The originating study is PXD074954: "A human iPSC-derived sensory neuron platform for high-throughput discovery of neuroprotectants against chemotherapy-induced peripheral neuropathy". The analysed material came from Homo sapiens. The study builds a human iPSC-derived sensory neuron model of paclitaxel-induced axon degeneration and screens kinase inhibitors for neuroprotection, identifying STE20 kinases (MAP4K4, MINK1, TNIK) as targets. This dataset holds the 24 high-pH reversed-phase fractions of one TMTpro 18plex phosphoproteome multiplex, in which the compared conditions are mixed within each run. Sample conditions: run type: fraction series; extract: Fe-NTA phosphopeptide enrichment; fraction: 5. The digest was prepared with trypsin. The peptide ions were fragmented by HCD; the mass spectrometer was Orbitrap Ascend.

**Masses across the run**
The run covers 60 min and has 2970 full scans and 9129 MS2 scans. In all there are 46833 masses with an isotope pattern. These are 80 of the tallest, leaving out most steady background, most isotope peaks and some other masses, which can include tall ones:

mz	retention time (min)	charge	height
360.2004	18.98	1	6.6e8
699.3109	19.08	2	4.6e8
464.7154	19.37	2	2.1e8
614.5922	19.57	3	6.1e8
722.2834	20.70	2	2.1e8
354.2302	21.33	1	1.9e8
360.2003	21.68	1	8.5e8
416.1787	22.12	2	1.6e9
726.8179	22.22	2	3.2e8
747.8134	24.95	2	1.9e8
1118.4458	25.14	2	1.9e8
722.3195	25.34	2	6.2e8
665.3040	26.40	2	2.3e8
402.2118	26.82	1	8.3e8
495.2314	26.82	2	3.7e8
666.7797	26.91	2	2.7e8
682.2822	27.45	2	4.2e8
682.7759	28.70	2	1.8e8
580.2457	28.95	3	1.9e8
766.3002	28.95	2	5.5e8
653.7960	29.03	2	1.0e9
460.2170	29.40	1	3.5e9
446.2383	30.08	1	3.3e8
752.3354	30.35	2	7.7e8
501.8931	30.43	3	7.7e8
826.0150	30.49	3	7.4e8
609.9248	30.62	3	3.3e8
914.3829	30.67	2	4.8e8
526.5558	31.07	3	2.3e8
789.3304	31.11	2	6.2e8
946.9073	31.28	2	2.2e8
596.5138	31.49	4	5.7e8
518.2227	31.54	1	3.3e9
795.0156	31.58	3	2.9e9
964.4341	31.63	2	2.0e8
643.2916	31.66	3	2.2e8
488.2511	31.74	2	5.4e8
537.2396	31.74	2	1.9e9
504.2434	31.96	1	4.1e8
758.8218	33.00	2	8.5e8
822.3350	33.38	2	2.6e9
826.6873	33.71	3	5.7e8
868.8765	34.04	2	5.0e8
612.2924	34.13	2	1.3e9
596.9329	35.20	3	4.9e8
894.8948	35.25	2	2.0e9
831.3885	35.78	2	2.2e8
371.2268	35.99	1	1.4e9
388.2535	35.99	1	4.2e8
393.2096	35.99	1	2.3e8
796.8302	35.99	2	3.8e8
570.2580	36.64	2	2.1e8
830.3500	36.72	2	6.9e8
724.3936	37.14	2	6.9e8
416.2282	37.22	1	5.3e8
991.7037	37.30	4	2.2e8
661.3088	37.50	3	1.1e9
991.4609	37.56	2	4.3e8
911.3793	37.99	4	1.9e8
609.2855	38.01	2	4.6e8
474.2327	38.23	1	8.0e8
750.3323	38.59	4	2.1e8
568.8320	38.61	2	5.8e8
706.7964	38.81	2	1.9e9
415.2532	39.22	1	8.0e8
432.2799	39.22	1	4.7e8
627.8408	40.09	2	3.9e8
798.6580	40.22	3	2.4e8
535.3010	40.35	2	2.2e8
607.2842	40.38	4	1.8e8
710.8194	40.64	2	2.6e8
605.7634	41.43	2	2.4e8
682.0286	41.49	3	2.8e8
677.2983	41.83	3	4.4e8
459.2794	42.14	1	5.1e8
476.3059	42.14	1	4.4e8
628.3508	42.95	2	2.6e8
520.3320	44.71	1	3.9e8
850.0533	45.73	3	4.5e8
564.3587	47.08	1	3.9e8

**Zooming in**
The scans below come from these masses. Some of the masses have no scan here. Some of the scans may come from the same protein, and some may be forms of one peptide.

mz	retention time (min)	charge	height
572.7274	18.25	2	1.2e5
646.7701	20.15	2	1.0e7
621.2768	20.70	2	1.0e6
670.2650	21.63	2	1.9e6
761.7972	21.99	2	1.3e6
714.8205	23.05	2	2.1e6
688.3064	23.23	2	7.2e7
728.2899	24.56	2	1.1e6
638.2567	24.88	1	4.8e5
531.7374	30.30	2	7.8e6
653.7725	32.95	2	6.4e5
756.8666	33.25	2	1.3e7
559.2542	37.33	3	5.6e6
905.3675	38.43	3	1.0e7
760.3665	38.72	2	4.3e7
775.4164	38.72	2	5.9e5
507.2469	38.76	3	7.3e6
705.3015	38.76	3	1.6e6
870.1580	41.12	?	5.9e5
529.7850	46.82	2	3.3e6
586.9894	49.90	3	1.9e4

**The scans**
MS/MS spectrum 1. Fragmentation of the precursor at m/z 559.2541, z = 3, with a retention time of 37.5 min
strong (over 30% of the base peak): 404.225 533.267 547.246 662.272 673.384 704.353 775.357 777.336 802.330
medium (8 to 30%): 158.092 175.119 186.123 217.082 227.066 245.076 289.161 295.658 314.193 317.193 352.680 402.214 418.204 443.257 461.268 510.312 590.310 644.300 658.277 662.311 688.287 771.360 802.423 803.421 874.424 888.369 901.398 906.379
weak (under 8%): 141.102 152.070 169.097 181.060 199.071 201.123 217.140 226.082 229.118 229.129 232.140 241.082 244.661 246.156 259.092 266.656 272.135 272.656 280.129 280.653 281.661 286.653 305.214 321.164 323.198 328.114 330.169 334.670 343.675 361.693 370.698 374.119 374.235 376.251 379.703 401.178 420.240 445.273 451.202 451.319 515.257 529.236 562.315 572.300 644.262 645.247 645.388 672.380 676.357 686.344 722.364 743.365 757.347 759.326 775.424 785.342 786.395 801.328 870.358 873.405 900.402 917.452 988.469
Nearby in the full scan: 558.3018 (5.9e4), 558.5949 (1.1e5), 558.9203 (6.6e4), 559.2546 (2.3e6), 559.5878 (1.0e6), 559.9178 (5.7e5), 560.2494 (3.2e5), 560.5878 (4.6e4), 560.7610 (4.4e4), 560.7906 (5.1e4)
Candidate: (+304.21)-S(+79.97)SENVLDEEGGR - 65%; alternatively (+304.21)-SS(+79.97)ENVLDEEGGR - 30%
These differ only in where the modification sits.
From: Microtubule-associated serine/threonine-protein kinase 3 (MAST3, O60307)
Peak annotations (best match): 158.09 y1-NH3, 175.12 y1, 199.07 int. SE-H2O, 201.12 int. LD-CO, 217.08 int. SE, 227.07 int. DE-H2O, 229.12 int. LD, 232.14 y2, 241.08 int. EE-H2O, 245.08 int. DE, 259.09 int. EE, 272.14 y3-NH3, 289.16 y3, 305.21 cleaved tag, 374.12 int. DEE, 401.18 y4-NH3, 418.20 y4, 461.27 b2-H3PO4, 529.24 y5-H2O, 547.25 y5, 590.31 b3-H3PO4, 644.26 y6-H2O, 645.25 y6-NH3, 662.27 y6, 688.29 b3, 704.35 b4-H3PO4, 757.35 y7-H2O, 775.36 y7, 802.33 b4, 803.42 b5-H3PO4, 873.41 a5, 874.42 y8, 901.40 b5, 988.47 y9

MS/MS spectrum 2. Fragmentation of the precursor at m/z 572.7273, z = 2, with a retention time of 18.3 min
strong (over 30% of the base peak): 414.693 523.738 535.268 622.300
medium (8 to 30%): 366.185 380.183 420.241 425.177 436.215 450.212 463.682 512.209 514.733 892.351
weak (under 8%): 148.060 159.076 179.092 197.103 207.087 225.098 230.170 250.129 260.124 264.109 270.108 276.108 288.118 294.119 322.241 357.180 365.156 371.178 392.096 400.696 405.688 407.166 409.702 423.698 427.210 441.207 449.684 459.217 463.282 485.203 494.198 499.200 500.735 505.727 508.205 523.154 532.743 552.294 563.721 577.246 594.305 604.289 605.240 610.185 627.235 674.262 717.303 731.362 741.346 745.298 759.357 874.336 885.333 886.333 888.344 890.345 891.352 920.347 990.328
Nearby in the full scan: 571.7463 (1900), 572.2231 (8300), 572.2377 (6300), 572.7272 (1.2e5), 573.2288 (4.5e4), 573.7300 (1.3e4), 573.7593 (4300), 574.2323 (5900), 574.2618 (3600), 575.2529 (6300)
Candidate: (+304.21)-DDSHS(+79.97)AE - 99%
From: Nuclear ubiquitous casein and cyclin-dependent kinase substrate 1 (NUCKS1, Q9H1E3)
Peak annotations: 148.06 y1, 197.10 int. SH-CO, 207.09 int. SH-H2O, 225.10 int. SH, 288.12 y3-H3PO4, 371.18 b4-H2O++, 380.18 b4++, 392.10 int. SHS(+79.97), 414.69 b5-H3PO4++, 420.24 b1, 425.18 y4-H3PO4, 450.21 b6-H3PO4++, 463.68 b5++, 499.20 b6++, 512.21 y5-H3PO4, 523.15 y4, 523.74 prec-H3PO4++, 535.27 b2, 563.72 prec-H2O++, 594.31 a3, 604.29 b3-H2O, 610.19 y5, 622.30 b3, 627.24 y6-H3PO4, 731.36 a4, 741.35 b4-H2O, 759.36 b4

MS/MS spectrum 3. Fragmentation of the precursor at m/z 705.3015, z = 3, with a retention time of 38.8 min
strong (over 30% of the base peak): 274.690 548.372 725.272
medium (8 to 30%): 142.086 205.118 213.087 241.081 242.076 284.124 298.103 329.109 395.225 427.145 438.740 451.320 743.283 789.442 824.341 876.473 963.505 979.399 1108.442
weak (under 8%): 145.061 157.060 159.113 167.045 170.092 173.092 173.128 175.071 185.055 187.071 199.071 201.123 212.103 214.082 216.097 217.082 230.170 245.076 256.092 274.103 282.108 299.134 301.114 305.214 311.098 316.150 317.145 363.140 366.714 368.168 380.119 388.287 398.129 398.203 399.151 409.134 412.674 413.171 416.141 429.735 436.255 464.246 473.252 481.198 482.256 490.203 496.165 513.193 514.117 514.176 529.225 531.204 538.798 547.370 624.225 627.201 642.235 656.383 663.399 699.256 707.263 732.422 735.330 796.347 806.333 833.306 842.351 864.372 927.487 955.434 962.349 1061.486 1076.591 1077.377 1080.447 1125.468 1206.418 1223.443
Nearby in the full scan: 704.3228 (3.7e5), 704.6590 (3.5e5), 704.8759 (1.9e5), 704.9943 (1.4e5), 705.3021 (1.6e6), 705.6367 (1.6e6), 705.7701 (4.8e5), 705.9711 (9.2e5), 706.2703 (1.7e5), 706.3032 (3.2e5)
Candidate: (+42.01)-S(+79.97)EGESQTVLSSGS(+79.97)DPK(+304.21) - 98%
From: Nuclear receptor-binding protein (NRBP1, Q9UHY1)
Peak annotations: 145.06 int. SG, 157.06 int. SS-H2O, 173.13 int. TV-CO, 175.07 int. SS, 187.07 int. EG, 199.07 int. ES-H2O, 201.12 int. TV, 213.09 int. DP, 216.10 int. SQ, 217.08 int. ES, 241.08 b2-H3PO4, 256.09 int. GES-H2O, 274.10 int. GES, 274.69 y2++, 298.10 b3-H3PO4, 299.13 int. SQT-H2O, 305.21 cleaved tag, 317.15 int. SQT, 366.71 y4-H3PO4++, 395.23 y5-H3PO4++, 427.15 b4-H3PO4, 438.74 y6-H3PO4++, 451.32 y1, 482.26 y7-H3PO4++, 514.18 b5-H3PO4, 538.80 y8-H3PO4++, 548.37 y2, 642.24 b6-H3PO4, 663.40 y3, 732.42 y4-H3PO4, 743.28 b7-H3PO4, 789.44 y5-H3PO4, 842.35 b8-H3PO4, 876.47 y6-H3PO4, 955.43 b9-H3PO4, 963.51 y7-H3PO4, 1061.49 y7, 1076.59 y8-H3PO4

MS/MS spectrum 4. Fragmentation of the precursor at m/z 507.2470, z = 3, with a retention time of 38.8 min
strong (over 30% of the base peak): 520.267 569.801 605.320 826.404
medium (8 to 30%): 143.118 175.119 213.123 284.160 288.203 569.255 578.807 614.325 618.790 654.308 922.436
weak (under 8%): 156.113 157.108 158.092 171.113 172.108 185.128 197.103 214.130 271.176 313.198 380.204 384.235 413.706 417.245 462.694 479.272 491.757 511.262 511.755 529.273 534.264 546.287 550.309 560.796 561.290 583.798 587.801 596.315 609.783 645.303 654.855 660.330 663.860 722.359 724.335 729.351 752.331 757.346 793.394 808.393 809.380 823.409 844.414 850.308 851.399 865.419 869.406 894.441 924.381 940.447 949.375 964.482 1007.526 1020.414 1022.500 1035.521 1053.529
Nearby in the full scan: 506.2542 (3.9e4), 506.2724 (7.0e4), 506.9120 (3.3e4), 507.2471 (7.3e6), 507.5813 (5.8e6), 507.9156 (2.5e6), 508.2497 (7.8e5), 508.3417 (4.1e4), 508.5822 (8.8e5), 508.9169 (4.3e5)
Candidate: (+42.01)-AVAVGRPS(+79.97)NEELR - 99%
From: Septin-11 (SEPTIN11, Q9NVA2)
Peak annotations: 143.12 int. VA-CO, 157.11 y1-H2O, 158.09 y1-NH3, 171.11 int. VA, 175.12 y1, 185.13 a2, 213.12 b2, 214.13 int. GR, 271.18 y2-NH3, 284.16 b3, 288.20 y2, 313.20 int. VGR, 384.24 int. AVGR, 413.71 y7-H3PO4++, 417.25 y3, 462.69 y7++, 491.76 y8-H3PO4++, 520.27 y9-H3PO4++, 546.29 y4, 569.26 y9++, 569.80 y10-H3PO4++, 605.32 y11-H3PO4++, 609.78 y10-H2O++, 618.79 y10++, 645.30 y11-H2O++, 654.31 y11++, 654.86 y12-H3PO4++, 660.33 y5, 729.35 y6-H3PO4, 826.40 y7-H3PO4, 924.38 y7

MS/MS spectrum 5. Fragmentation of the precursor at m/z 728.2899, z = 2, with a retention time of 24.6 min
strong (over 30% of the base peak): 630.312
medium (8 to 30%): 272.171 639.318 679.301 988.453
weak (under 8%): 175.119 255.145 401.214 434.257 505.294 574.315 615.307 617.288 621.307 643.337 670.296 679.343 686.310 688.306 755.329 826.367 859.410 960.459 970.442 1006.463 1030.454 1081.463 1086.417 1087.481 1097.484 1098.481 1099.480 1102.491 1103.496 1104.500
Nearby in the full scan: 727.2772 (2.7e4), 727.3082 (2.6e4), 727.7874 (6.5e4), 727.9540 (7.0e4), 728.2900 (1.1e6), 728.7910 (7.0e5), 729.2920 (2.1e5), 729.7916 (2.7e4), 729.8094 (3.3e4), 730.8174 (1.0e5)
Candidate: (+304.21)-EAS(+79.97)S(+79.97)SEEPR - 95%
From: NK-tumor recognition protein (NKTR, P30414)
Peak annotations: 175.12 y1, 255.15 y2-NH3, 272.17 y2, 401.21 y3, 434.26 b1, 505.29 b2, 574.32 b3-H3PO4, 617.29 y5, 679.30 prec-H3PO4++, 686.31 y6-H3PO4

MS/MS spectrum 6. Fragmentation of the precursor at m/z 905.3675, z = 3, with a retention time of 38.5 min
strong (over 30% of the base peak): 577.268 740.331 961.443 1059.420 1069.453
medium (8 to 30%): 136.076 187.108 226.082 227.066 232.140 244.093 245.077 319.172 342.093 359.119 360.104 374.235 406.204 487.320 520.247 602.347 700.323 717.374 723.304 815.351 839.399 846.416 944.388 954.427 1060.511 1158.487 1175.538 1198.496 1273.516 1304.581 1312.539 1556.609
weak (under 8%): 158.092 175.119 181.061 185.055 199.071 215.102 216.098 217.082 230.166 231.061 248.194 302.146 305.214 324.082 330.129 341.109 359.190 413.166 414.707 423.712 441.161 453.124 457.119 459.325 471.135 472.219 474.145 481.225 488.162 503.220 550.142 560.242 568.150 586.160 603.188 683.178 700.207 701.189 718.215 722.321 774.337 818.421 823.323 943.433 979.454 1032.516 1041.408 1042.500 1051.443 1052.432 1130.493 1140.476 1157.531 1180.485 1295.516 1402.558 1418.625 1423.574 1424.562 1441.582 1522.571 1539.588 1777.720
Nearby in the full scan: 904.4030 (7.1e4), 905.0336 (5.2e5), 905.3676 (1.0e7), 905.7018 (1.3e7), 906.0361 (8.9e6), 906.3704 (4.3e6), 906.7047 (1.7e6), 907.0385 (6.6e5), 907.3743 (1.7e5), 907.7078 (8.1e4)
Candidate: (+304.21)-S(+79.97)IDDEDVDENEDDVYGNSSGR - 99%
From: Sorting nexin-29 (SNX29, Q8TEQ0) (or a close relative)
Peak annotations: 136.08 imm(Y), 158.09 y1-NH3, 175.12 y1, 187.11 int. DV-CO, 215.10 int. DV, 216.10 int. EN-CO, 217.08 int. DE-CO, 226.08 int. EN-H2O, 227.07 int. DE-H2O, 231.06 int. DD, 232.14 y2, 244.09 int. EN, 245.08 int. DE, 302.15 y3-NH3, 305.21 cleaved tag, 319.17 y3, 330.13 int. DVD, 341.11 int. DEN-H2O, 342.09 int. DDE-H2O, 359.12 int. DEN, 360.10 int. DDE, 406.20 y4, 474.15 int. NEDD, 487.32 b2-H3PO4, 488.16 int. DENE, 503.22 y5-NH3, 520.25 y5, 560.24 y6-NH3, 577.27 y6, 602.35 b3-H3PO4, 700.32 b3, 717.37 b4-H3PO4, 722.32 y7-H2O, 723.30 y7-NH3, 740.33 y7, 815.35 b4, 839.40 y8, 846.42 b5-H3PO4, 944.39 b5, 954.43 y9, 961.44 b6-H3PO4, 1041.41 b6-H2O, 1051.44 y10-H2O, 1052.43 y10-NH3, 1059.42 b6, 1060.51 b7-H3PO4, 1069.45 y10, 1130.49 a7, 1140.48 b7-H2O, 1158.49 b7, 1175.54 b8-H3PO4, 1180.49 y11-H2O, 1198.50 y11, 1273.52 b8, 1295.52 y12-NH3, 1304.58 b9-H3PO4, 1312.54 y12, 1402.56 b9, 1418.63 b10-H3PO4, 1423.57 y13-H2O, 1424.56 y13-NH3, 1441.58 y13, 1539.59 y14-NH3, 1556.61 y14, 1777.72 b13-H3PO4

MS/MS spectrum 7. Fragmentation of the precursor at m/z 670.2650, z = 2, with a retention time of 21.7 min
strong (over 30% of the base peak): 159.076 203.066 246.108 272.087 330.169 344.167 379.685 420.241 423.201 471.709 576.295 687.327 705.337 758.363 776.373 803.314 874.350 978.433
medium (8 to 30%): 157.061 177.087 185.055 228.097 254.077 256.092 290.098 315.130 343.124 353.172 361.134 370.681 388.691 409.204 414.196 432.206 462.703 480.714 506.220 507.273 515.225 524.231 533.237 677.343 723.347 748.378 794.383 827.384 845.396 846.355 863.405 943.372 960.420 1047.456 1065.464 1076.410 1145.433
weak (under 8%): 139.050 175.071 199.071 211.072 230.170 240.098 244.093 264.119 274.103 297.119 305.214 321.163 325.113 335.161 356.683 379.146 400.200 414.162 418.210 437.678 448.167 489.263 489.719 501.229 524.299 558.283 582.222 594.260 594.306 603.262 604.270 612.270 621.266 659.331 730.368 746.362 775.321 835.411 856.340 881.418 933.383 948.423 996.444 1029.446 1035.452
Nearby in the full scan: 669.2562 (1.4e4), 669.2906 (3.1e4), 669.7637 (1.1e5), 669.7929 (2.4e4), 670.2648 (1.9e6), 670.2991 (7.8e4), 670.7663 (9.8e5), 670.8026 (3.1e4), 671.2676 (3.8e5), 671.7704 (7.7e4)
Candidate: (+304.21)-DSS(+79.97)EASDSAS - 98%
From: N-alpha-acetyltransferase 10 (NAA10, P41227)
Peak annotations: 159.08 y2-H2O, 177.09 y2, 246.11 y3-H2O, 256.09 int. ASD-H2O, 264.12 y3, 272.09 int. SDS-H2O, 274.10 int. ASD, 290.10 int. SDS, 305.21 cleaved tag, 361.13 y4-H2O, 379.15 y4, 420.24 b1, 448.17 y5-H2O, 489.26 b2-H2O, 507.27 b2, 576.30 b3-H3PO4, 705.34 b4-H3PO4, 775.32 a4, 776.37 b5-H3PO4, 803.31 b4, 846.36 a5, 856.34 b5-H2O, 863.41 b6-H3PO4, 874.35 b5, 943.37 b6-H2O, 978.43 b7-H3PO4, 1065.46 b8-H3PO4, 1076.41 b7, 1145.43 b8-H2O

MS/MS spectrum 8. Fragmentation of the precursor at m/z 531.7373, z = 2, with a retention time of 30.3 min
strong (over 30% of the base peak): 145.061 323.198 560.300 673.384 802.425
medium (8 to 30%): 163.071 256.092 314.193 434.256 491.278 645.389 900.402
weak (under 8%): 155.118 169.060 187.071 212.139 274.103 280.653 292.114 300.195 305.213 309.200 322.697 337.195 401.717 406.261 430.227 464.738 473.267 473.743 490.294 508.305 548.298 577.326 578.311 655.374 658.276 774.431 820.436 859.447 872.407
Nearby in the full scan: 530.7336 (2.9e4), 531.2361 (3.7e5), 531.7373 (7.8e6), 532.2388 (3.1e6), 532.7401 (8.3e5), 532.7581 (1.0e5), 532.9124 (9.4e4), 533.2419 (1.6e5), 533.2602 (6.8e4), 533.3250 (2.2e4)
Candidate: (+304.21)-EGS(+79.97)LEGS - 99%
From: Nuclear pore complex protein Nup85 (NUP85, Q9BW27)
Peak annotations: 145.06 y2-H2O, 163.07 y2, 169.06 int. EG-H2O, 187.07 int. EG, 274.10 y3-H2O, 292.11 y3, 305.21 cleaved tag, 406.26 a1, 434.26 b1, 473.27 b2-H2O, 491.28 b2, 560.30 b3-H3PO4, 658.28 b3, 673.38 b4-H3PO4, 802.43 b5-H3PO4, 859.45 b6-H3PO4, 872.41 a5, 900.40 b5

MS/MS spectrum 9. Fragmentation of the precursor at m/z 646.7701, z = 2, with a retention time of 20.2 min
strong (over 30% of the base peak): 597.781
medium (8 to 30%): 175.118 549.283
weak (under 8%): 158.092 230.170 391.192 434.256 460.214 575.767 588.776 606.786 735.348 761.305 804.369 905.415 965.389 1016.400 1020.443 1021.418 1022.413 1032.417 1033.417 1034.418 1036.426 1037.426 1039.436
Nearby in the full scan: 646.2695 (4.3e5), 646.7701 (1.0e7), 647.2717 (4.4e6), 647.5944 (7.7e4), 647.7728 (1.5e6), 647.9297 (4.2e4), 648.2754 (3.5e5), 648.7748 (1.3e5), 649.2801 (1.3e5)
Candidate: (+304.21)-EDGES(+79.97)TDR - 98%
From: Breakpoint cluster region protein (BCR, P11274)
Peak annotations: 158.09 y1-NH3, 175.12 y1, 391.19 y3, 434.26 b1, 460.21 y4-H3PO4, 549.28 b2, 597.78 prec-H3PO4++, 735.35 b4, 761.31 y7-H3PO4, 804.37 b5-H3PO4, 905.42 b6-H3PO4, 1020.44 b7-H3PO4

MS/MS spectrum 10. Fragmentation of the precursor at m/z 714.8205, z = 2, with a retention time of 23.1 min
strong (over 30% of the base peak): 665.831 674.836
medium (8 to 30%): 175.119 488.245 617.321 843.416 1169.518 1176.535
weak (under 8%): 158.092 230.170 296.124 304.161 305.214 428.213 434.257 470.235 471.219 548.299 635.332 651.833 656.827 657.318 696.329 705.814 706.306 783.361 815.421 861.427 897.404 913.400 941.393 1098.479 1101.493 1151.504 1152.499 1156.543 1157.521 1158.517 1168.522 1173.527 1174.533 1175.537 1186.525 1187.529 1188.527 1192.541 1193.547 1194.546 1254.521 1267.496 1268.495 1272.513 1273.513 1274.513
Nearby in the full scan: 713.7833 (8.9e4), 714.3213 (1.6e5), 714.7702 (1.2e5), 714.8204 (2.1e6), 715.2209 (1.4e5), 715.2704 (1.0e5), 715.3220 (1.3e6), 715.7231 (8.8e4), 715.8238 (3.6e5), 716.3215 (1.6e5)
Candidate: (+304.21)-ENS(+79.97)PEPSER - 99%
From: Homeobox protein DBX2 (DBX2, Q6ZNG2)
Peak annotations: 158.09 y1-NH3, 175.12 y1, 304.16 y2, 305.21 cleaved tag, 434.26 b1, 470.24 y4-H2O, 471.22 y4-NH3, 488.25 y4, 548.30 b2, 617.32 b3-H3PO4, 665.83 prec-H3PO4++, 696.33 y6-H2O, 705.81 prec-H2O++, 706.31 prec-NH3++, 783.36 y7-H3PO4, 843.42 b5-H3PO4, 897.40 y8-H3PO4, 913.40 a5, 941.39 b5, 1156.54 b8-H3PO4, 1254.52 b8

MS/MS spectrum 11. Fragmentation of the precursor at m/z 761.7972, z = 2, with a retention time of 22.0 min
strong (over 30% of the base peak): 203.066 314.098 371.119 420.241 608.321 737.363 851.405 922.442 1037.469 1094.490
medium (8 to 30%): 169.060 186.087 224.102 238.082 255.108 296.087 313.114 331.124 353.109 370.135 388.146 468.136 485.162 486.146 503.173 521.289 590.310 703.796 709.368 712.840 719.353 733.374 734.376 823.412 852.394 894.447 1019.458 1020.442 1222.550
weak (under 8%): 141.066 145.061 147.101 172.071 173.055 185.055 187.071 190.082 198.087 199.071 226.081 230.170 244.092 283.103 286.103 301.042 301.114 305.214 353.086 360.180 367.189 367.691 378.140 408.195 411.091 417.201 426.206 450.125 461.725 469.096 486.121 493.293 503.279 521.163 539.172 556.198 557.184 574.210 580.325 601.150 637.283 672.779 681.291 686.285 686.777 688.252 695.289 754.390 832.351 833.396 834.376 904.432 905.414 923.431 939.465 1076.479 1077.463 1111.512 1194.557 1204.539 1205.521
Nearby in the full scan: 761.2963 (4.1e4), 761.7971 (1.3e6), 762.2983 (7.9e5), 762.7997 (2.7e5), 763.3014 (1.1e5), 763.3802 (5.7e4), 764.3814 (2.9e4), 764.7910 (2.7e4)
Candidate: (+304.21)-DTSENADGQS(+79.97)D - 99%
From: Matrin-3 (MATR3, P43243)
Peak annotations: 145.06 int. DG-CO, 173.06 int. DG, 186.09 int. NA, 187.07 int. AD, 203.07 y2-H3PO4, 226.08 int. EN-H2O, 244.09 int. EN, 301.04 y2, 301.11 int. NAD, 305.21 cleaved tag, 331.12 y3-H3PO4, 353.09 int. GQS(+79.97), 388.15 y4-H3PO4, 411.09 y3-H2O, 420.24 b1, 469.10 y4-NH3, 486.12 y4, 493.29 a2, 503.17 y5-H3PO4, 503.28 b2-H2O, 521.29 b2, 574.21 y6-H3PO4, 580.33 a3, 590.31 b3-H2O, 601.15 y5, 608.32 b3, 688.25 y7-H3PO4, 709.37 a4, 719.35 b4-H2O, 737.36 b4, 823.41 a5, 833.40 b5-H2O, 834.38 b5-NH3, 851.41 b5, 894.45 a6, 904.43 b6-H2O, 905.41 b6-NH3, 922.44 b6, 1019.46 b7-H2O, 1020.44 b7-NH3, 1037.47 b7, 1076.48 b8-H2O, 1077.46 b8-NH3, 1094.49 b8, 1194.56 a9, 1204.54 b9-H2O, 1205.52 b9-NH3, 1222.55 b9

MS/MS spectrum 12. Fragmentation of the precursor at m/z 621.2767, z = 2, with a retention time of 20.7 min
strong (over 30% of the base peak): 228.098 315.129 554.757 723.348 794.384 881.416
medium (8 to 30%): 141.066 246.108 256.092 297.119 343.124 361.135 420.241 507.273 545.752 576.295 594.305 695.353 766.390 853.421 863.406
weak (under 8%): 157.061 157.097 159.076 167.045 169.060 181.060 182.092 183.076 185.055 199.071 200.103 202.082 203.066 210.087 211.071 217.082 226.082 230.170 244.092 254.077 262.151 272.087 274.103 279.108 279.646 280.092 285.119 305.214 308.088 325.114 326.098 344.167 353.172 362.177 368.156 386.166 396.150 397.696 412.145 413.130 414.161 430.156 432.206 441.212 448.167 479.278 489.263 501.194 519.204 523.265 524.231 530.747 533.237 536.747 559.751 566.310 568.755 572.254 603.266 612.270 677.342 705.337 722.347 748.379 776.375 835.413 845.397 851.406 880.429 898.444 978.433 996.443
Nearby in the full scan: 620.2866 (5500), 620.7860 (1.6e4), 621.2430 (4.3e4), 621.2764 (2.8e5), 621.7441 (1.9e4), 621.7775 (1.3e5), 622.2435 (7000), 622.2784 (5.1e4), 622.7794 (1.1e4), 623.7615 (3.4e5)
Candidate: (+304.21)-DSSEASDS(-18.01)AS - 75%; alternatively (+304.21)-DSSEASDSAS(-18.01) - 10%
These differ only in where the modification sits.
From: N-alpha-acetyltransferase 10 (NAA10, P41227)
Peak annotations (best match): 141.07 int. S(-18.01)A, 157.06 int. DS(-18.01)-CO, 159.08 y2-H2O, 167.05 int. DS(-18.01)-H2O, 185.06 int. DS(-18.01), 199.07 int. SE-H2O, 203.07 int. SD, 217.08 int. SE, 228.10 y3-H2O, 246.11 y3, 254.08 int. SDS(-18.01)-H2O, 256.09 int. DS(-18.01)A, 272.09 int. SDS(-18.01), 274.10 int. ASD, 305.21 cleaved tag, 343.12 y4-H2O, 361.14 y4, 420.24 b1, 430.16 y5-H2O, 448.17 y5, 479.28 a2, 489.26 b2-H2O, 501.19 y6-H2O, 507.27 b2, 519.20 y6, 566.31 a3, 576.30 b3-H2O, 594.31 b3, 612.27 prec-H2O++, 695.35 a4, 705.34 b4-H2O, 723.35 b4, 766.39 a5, 776.38 b5-H2O, 794.38 b5, 853.42 a6, 863.41 b6-H2O, 881.42 b6, 978.43 b7-H2O, 996.44 b7

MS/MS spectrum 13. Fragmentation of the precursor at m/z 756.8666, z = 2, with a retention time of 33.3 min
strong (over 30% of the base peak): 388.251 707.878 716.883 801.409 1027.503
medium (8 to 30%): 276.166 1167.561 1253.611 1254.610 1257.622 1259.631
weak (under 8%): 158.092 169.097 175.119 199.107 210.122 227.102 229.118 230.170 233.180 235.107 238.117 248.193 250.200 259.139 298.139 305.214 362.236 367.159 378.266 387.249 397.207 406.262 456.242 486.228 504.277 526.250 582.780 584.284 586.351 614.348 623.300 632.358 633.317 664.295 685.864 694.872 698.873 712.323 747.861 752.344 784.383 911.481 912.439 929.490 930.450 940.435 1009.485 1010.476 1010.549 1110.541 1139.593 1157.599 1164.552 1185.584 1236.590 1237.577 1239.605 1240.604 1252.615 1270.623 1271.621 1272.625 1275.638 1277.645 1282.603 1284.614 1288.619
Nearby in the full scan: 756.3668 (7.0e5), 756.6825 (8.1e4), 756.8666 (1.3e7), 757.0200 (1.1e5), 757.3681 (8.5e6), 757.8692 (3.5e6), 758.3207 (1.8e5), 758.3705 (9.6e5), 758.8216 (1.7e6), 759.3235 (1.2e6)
Candidate: (+304.21)-T(+79.97)PEPAEVETR - 99%
From: Nuclear receptor-binding protein (NRBP1, Q9UHY1)
Peak annotations: 158.09 y1-NH3, 169.10 int. PA, 175.12 y1, 199.11 int. PE-CO, 227.10 int. PE, 229.12 int. EV, 259.14 y2-NH3, 276.17 y2, 298.14 int. EPA, 305.21 cleaved tag, 397.21 int. PAEV, 486.23 b1, 504.28 y4, 526.25 int. PAEVE, 614.35 b3-H3PO4, 623.30 int. PEPAEV, 633.32 y5, 707.88 prec-H3PO4++, 712.32 b3, 747.86 prec-H2O++, 784.38 y7-NH3, 801.41 y7, 911.48 b6-H3PO4, 912.44 y8-H2O, 930.45 y8, 1009.49 y9-H2O, 1010.48 y9-NH3, 1010.55 b7-H3PO4, 1027.50 y9, 1139.59 b8-H3PO4

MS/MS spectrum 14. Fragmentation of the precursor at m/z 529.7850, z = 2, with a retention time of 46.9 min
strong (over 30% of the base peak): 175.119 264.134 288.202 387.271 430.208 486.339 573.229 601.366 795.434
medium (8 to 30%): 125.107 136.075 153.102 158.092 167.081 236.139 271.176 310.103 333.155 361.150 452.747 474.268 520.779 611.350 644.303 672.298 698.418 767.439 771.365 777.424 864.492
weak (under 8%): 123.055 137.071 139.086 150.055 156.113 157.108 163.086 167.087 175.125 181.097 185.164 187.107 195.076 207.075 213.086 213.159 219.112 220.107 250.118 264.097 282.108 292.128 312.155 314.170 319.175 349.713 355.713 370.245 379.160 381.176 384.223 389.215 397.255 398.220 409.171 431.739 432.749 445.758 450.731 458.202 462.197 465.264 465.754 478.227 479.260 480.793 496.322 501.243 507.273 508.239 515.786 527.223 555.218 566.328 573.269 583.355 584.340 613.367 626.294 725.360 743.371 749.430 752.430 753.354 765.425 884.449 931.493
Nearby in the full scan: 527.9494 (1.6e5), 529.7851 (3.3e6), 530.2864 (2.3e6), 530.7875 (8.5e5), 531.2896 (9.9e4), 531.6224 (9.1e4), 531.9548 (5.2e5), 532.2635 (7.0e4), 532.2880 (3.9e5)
Candidate: no confident match

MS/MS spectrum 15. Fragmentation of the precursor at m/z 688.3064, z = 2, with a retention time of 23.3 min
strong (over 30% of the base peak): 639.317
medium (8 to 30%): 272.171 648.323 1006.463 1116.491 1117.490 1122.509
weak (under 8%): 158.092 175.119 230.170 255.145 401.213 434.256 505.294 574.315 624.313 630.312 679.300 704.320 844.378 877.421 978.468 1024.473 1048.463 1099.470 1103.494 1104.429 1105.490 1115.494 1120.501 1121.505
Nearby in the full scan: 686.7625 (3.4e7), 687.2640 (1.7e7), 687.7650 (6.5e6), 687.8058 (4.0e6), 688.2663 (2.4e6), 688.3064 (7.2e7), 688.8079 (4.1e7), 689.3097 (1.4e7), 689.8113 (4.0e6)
Relative to scan 5, the neutral mass is about 79.97 Da lighter. The peaks in common include that scan's b1, b2, y1, y2 and y3.
Candidate: (+304.21)-EAS(+79.97)SSEEPR - 95%
From: NK-tumor recognition protein (NKTR, P30414)
Peak annotations: 158.09 y1-NH3, 175.12 y1, 255.15 y2-NH3, 272.17 y2, 401.21 y3, 434.26 b1, 505.29 b2, 574.32 b3-H3PO4, 639.32 prec-H3PO4++, 679.30 prec-H2O++, 704.32 y6, 844.38 y8-H3PO4, 877.42 b6-H3PO4, 1006.46 b7-H3PO4, 1104.43 b7

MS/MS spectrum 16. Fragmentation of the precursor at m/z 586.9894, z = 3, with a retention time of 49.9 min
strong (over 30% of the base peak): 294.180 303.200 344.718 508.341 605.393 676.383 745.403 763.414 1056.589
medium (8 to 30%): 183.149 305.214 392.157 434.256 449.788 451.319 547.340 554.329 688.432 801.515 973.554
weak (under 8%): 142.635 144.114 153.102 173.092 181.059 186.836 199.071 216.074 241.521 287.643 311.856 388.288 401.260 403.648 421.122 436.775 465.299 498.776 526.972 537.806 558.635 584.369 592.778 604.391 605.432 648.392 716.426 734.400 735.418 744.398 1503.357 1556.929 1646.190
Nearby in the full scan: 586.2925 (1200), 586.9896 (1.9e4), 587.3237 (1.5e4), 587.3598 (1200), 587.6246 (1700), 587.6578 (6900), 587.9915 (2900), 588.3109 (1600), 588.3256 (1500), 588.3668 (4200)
Candidate: (+304.21)-ELESPLT(+79.97)PGK(+304.21) - 99%
From: Zinc finger protein 609 (ZNF609, O15014)
Peak annotations: 303.20 y3++, 305.21 cleaved tag, 344.72 y4-H3PO4++, 392.16 int. PLT(+79.97), 401.26 y5-H3PO4++, 434.26 b1, 449.79 y6-H3PO4++, 451.32 y1, 498.78 y6++, 508.34 y2, 547.34 b2, 554.33 prec-H3PO4+++, 605.39 y3, 648.39 a3, 676.38 b3, 688.43 y4-H3PO4, 735.42 a4, 745.40 b4-H2O, 763.41 b4, 801.52 y5-H3PO4, 973.55 b6, 1056.59 b7-H3PO4

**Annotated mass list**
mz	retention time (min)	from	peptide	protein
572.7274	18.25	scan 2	(+304.21)-DDSHS(+79.97)AE	NUCKS1
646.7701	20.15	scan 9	(+304.21)-EDGES(+79.97)TDR	BCR
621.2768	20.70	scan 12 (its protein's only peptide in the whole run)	(+304.21)-DSSEASDS(-18.01)AS (site uncertain)	NAA10 (rests on one peptide)
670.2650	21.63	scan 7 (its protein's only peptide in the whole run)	(+304.21)-DSS(+79.97)EASDSAS	NAA10 (rests on one peptide)
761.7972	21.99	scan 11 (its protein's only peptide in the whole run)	(+304.21)-DTSENADGQS(+79.97)D	MATR3 (rests on one peptide)
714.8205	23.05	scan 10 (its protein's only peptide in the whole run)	(+304.21)-ENS(+79.97)PEPSER	DBX2 (rests on one peptide)
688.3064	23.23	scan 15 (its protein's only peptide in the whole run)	(+304.21)-EAS(+79.97)SSEEPR	NKTR (rests on one peptide)
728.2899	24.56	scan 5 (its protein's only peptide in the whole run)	(+304.21)-EAS(+79.97)S(+79.97)SEEPR	NKTR (rests on one peptide)
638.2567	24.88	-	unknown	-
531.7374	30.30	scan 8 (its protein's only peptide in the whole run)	(+304.21)-EGS(+79.97)LEGS	NUP85 (rests on one peptide)
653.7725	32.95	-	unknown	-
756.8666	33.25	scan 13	(+304.21)-T(+79.97)PEPAEVETR	NRBP1
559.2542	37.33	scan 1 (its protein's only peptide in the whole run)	(+304.21)-S(+79.97)SENVLDEEGGR (site uncertain)	MAST3 (rests on one peptide)
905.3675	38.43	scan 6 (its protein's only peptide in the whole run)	(+304.21)-S(+79.97)IDDEDVDENEDDVYGNSSGR	SNX29 (or a close relative) (rests on one peptide)
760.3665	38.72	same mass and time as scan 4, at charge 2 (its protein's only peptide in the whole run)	(+42.01)-AVAVGRPS(+79.97)NEELR	SEPTIN11 (rests on one peptide)
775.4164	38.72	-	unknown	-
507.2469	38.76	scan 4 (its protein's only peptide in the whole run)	(+42.01)-AVAVGRPS(+79.97)NEELR	SEPTIN11 (rests on one peptide)
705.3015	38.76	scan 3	(+42.01)-S(+79.97)EGESQTVLSSGS(+79.97)DPK(+304.21)	NRBP1
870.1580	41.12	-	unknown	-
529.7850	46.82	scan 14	unknown	-
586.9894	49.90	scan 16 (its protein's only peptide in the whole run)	(+304.21)-ELESPLT(+79.97)PGK(+304.21)	ZNF609 (rests on one peptide)

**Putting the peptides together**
- Scans 3 and 13: 2 peptides of Nuclear receptor-binding protein (NRBP1, Q9UHY1). These scans cover residues 2-17 and 433-442 of its 535 residues.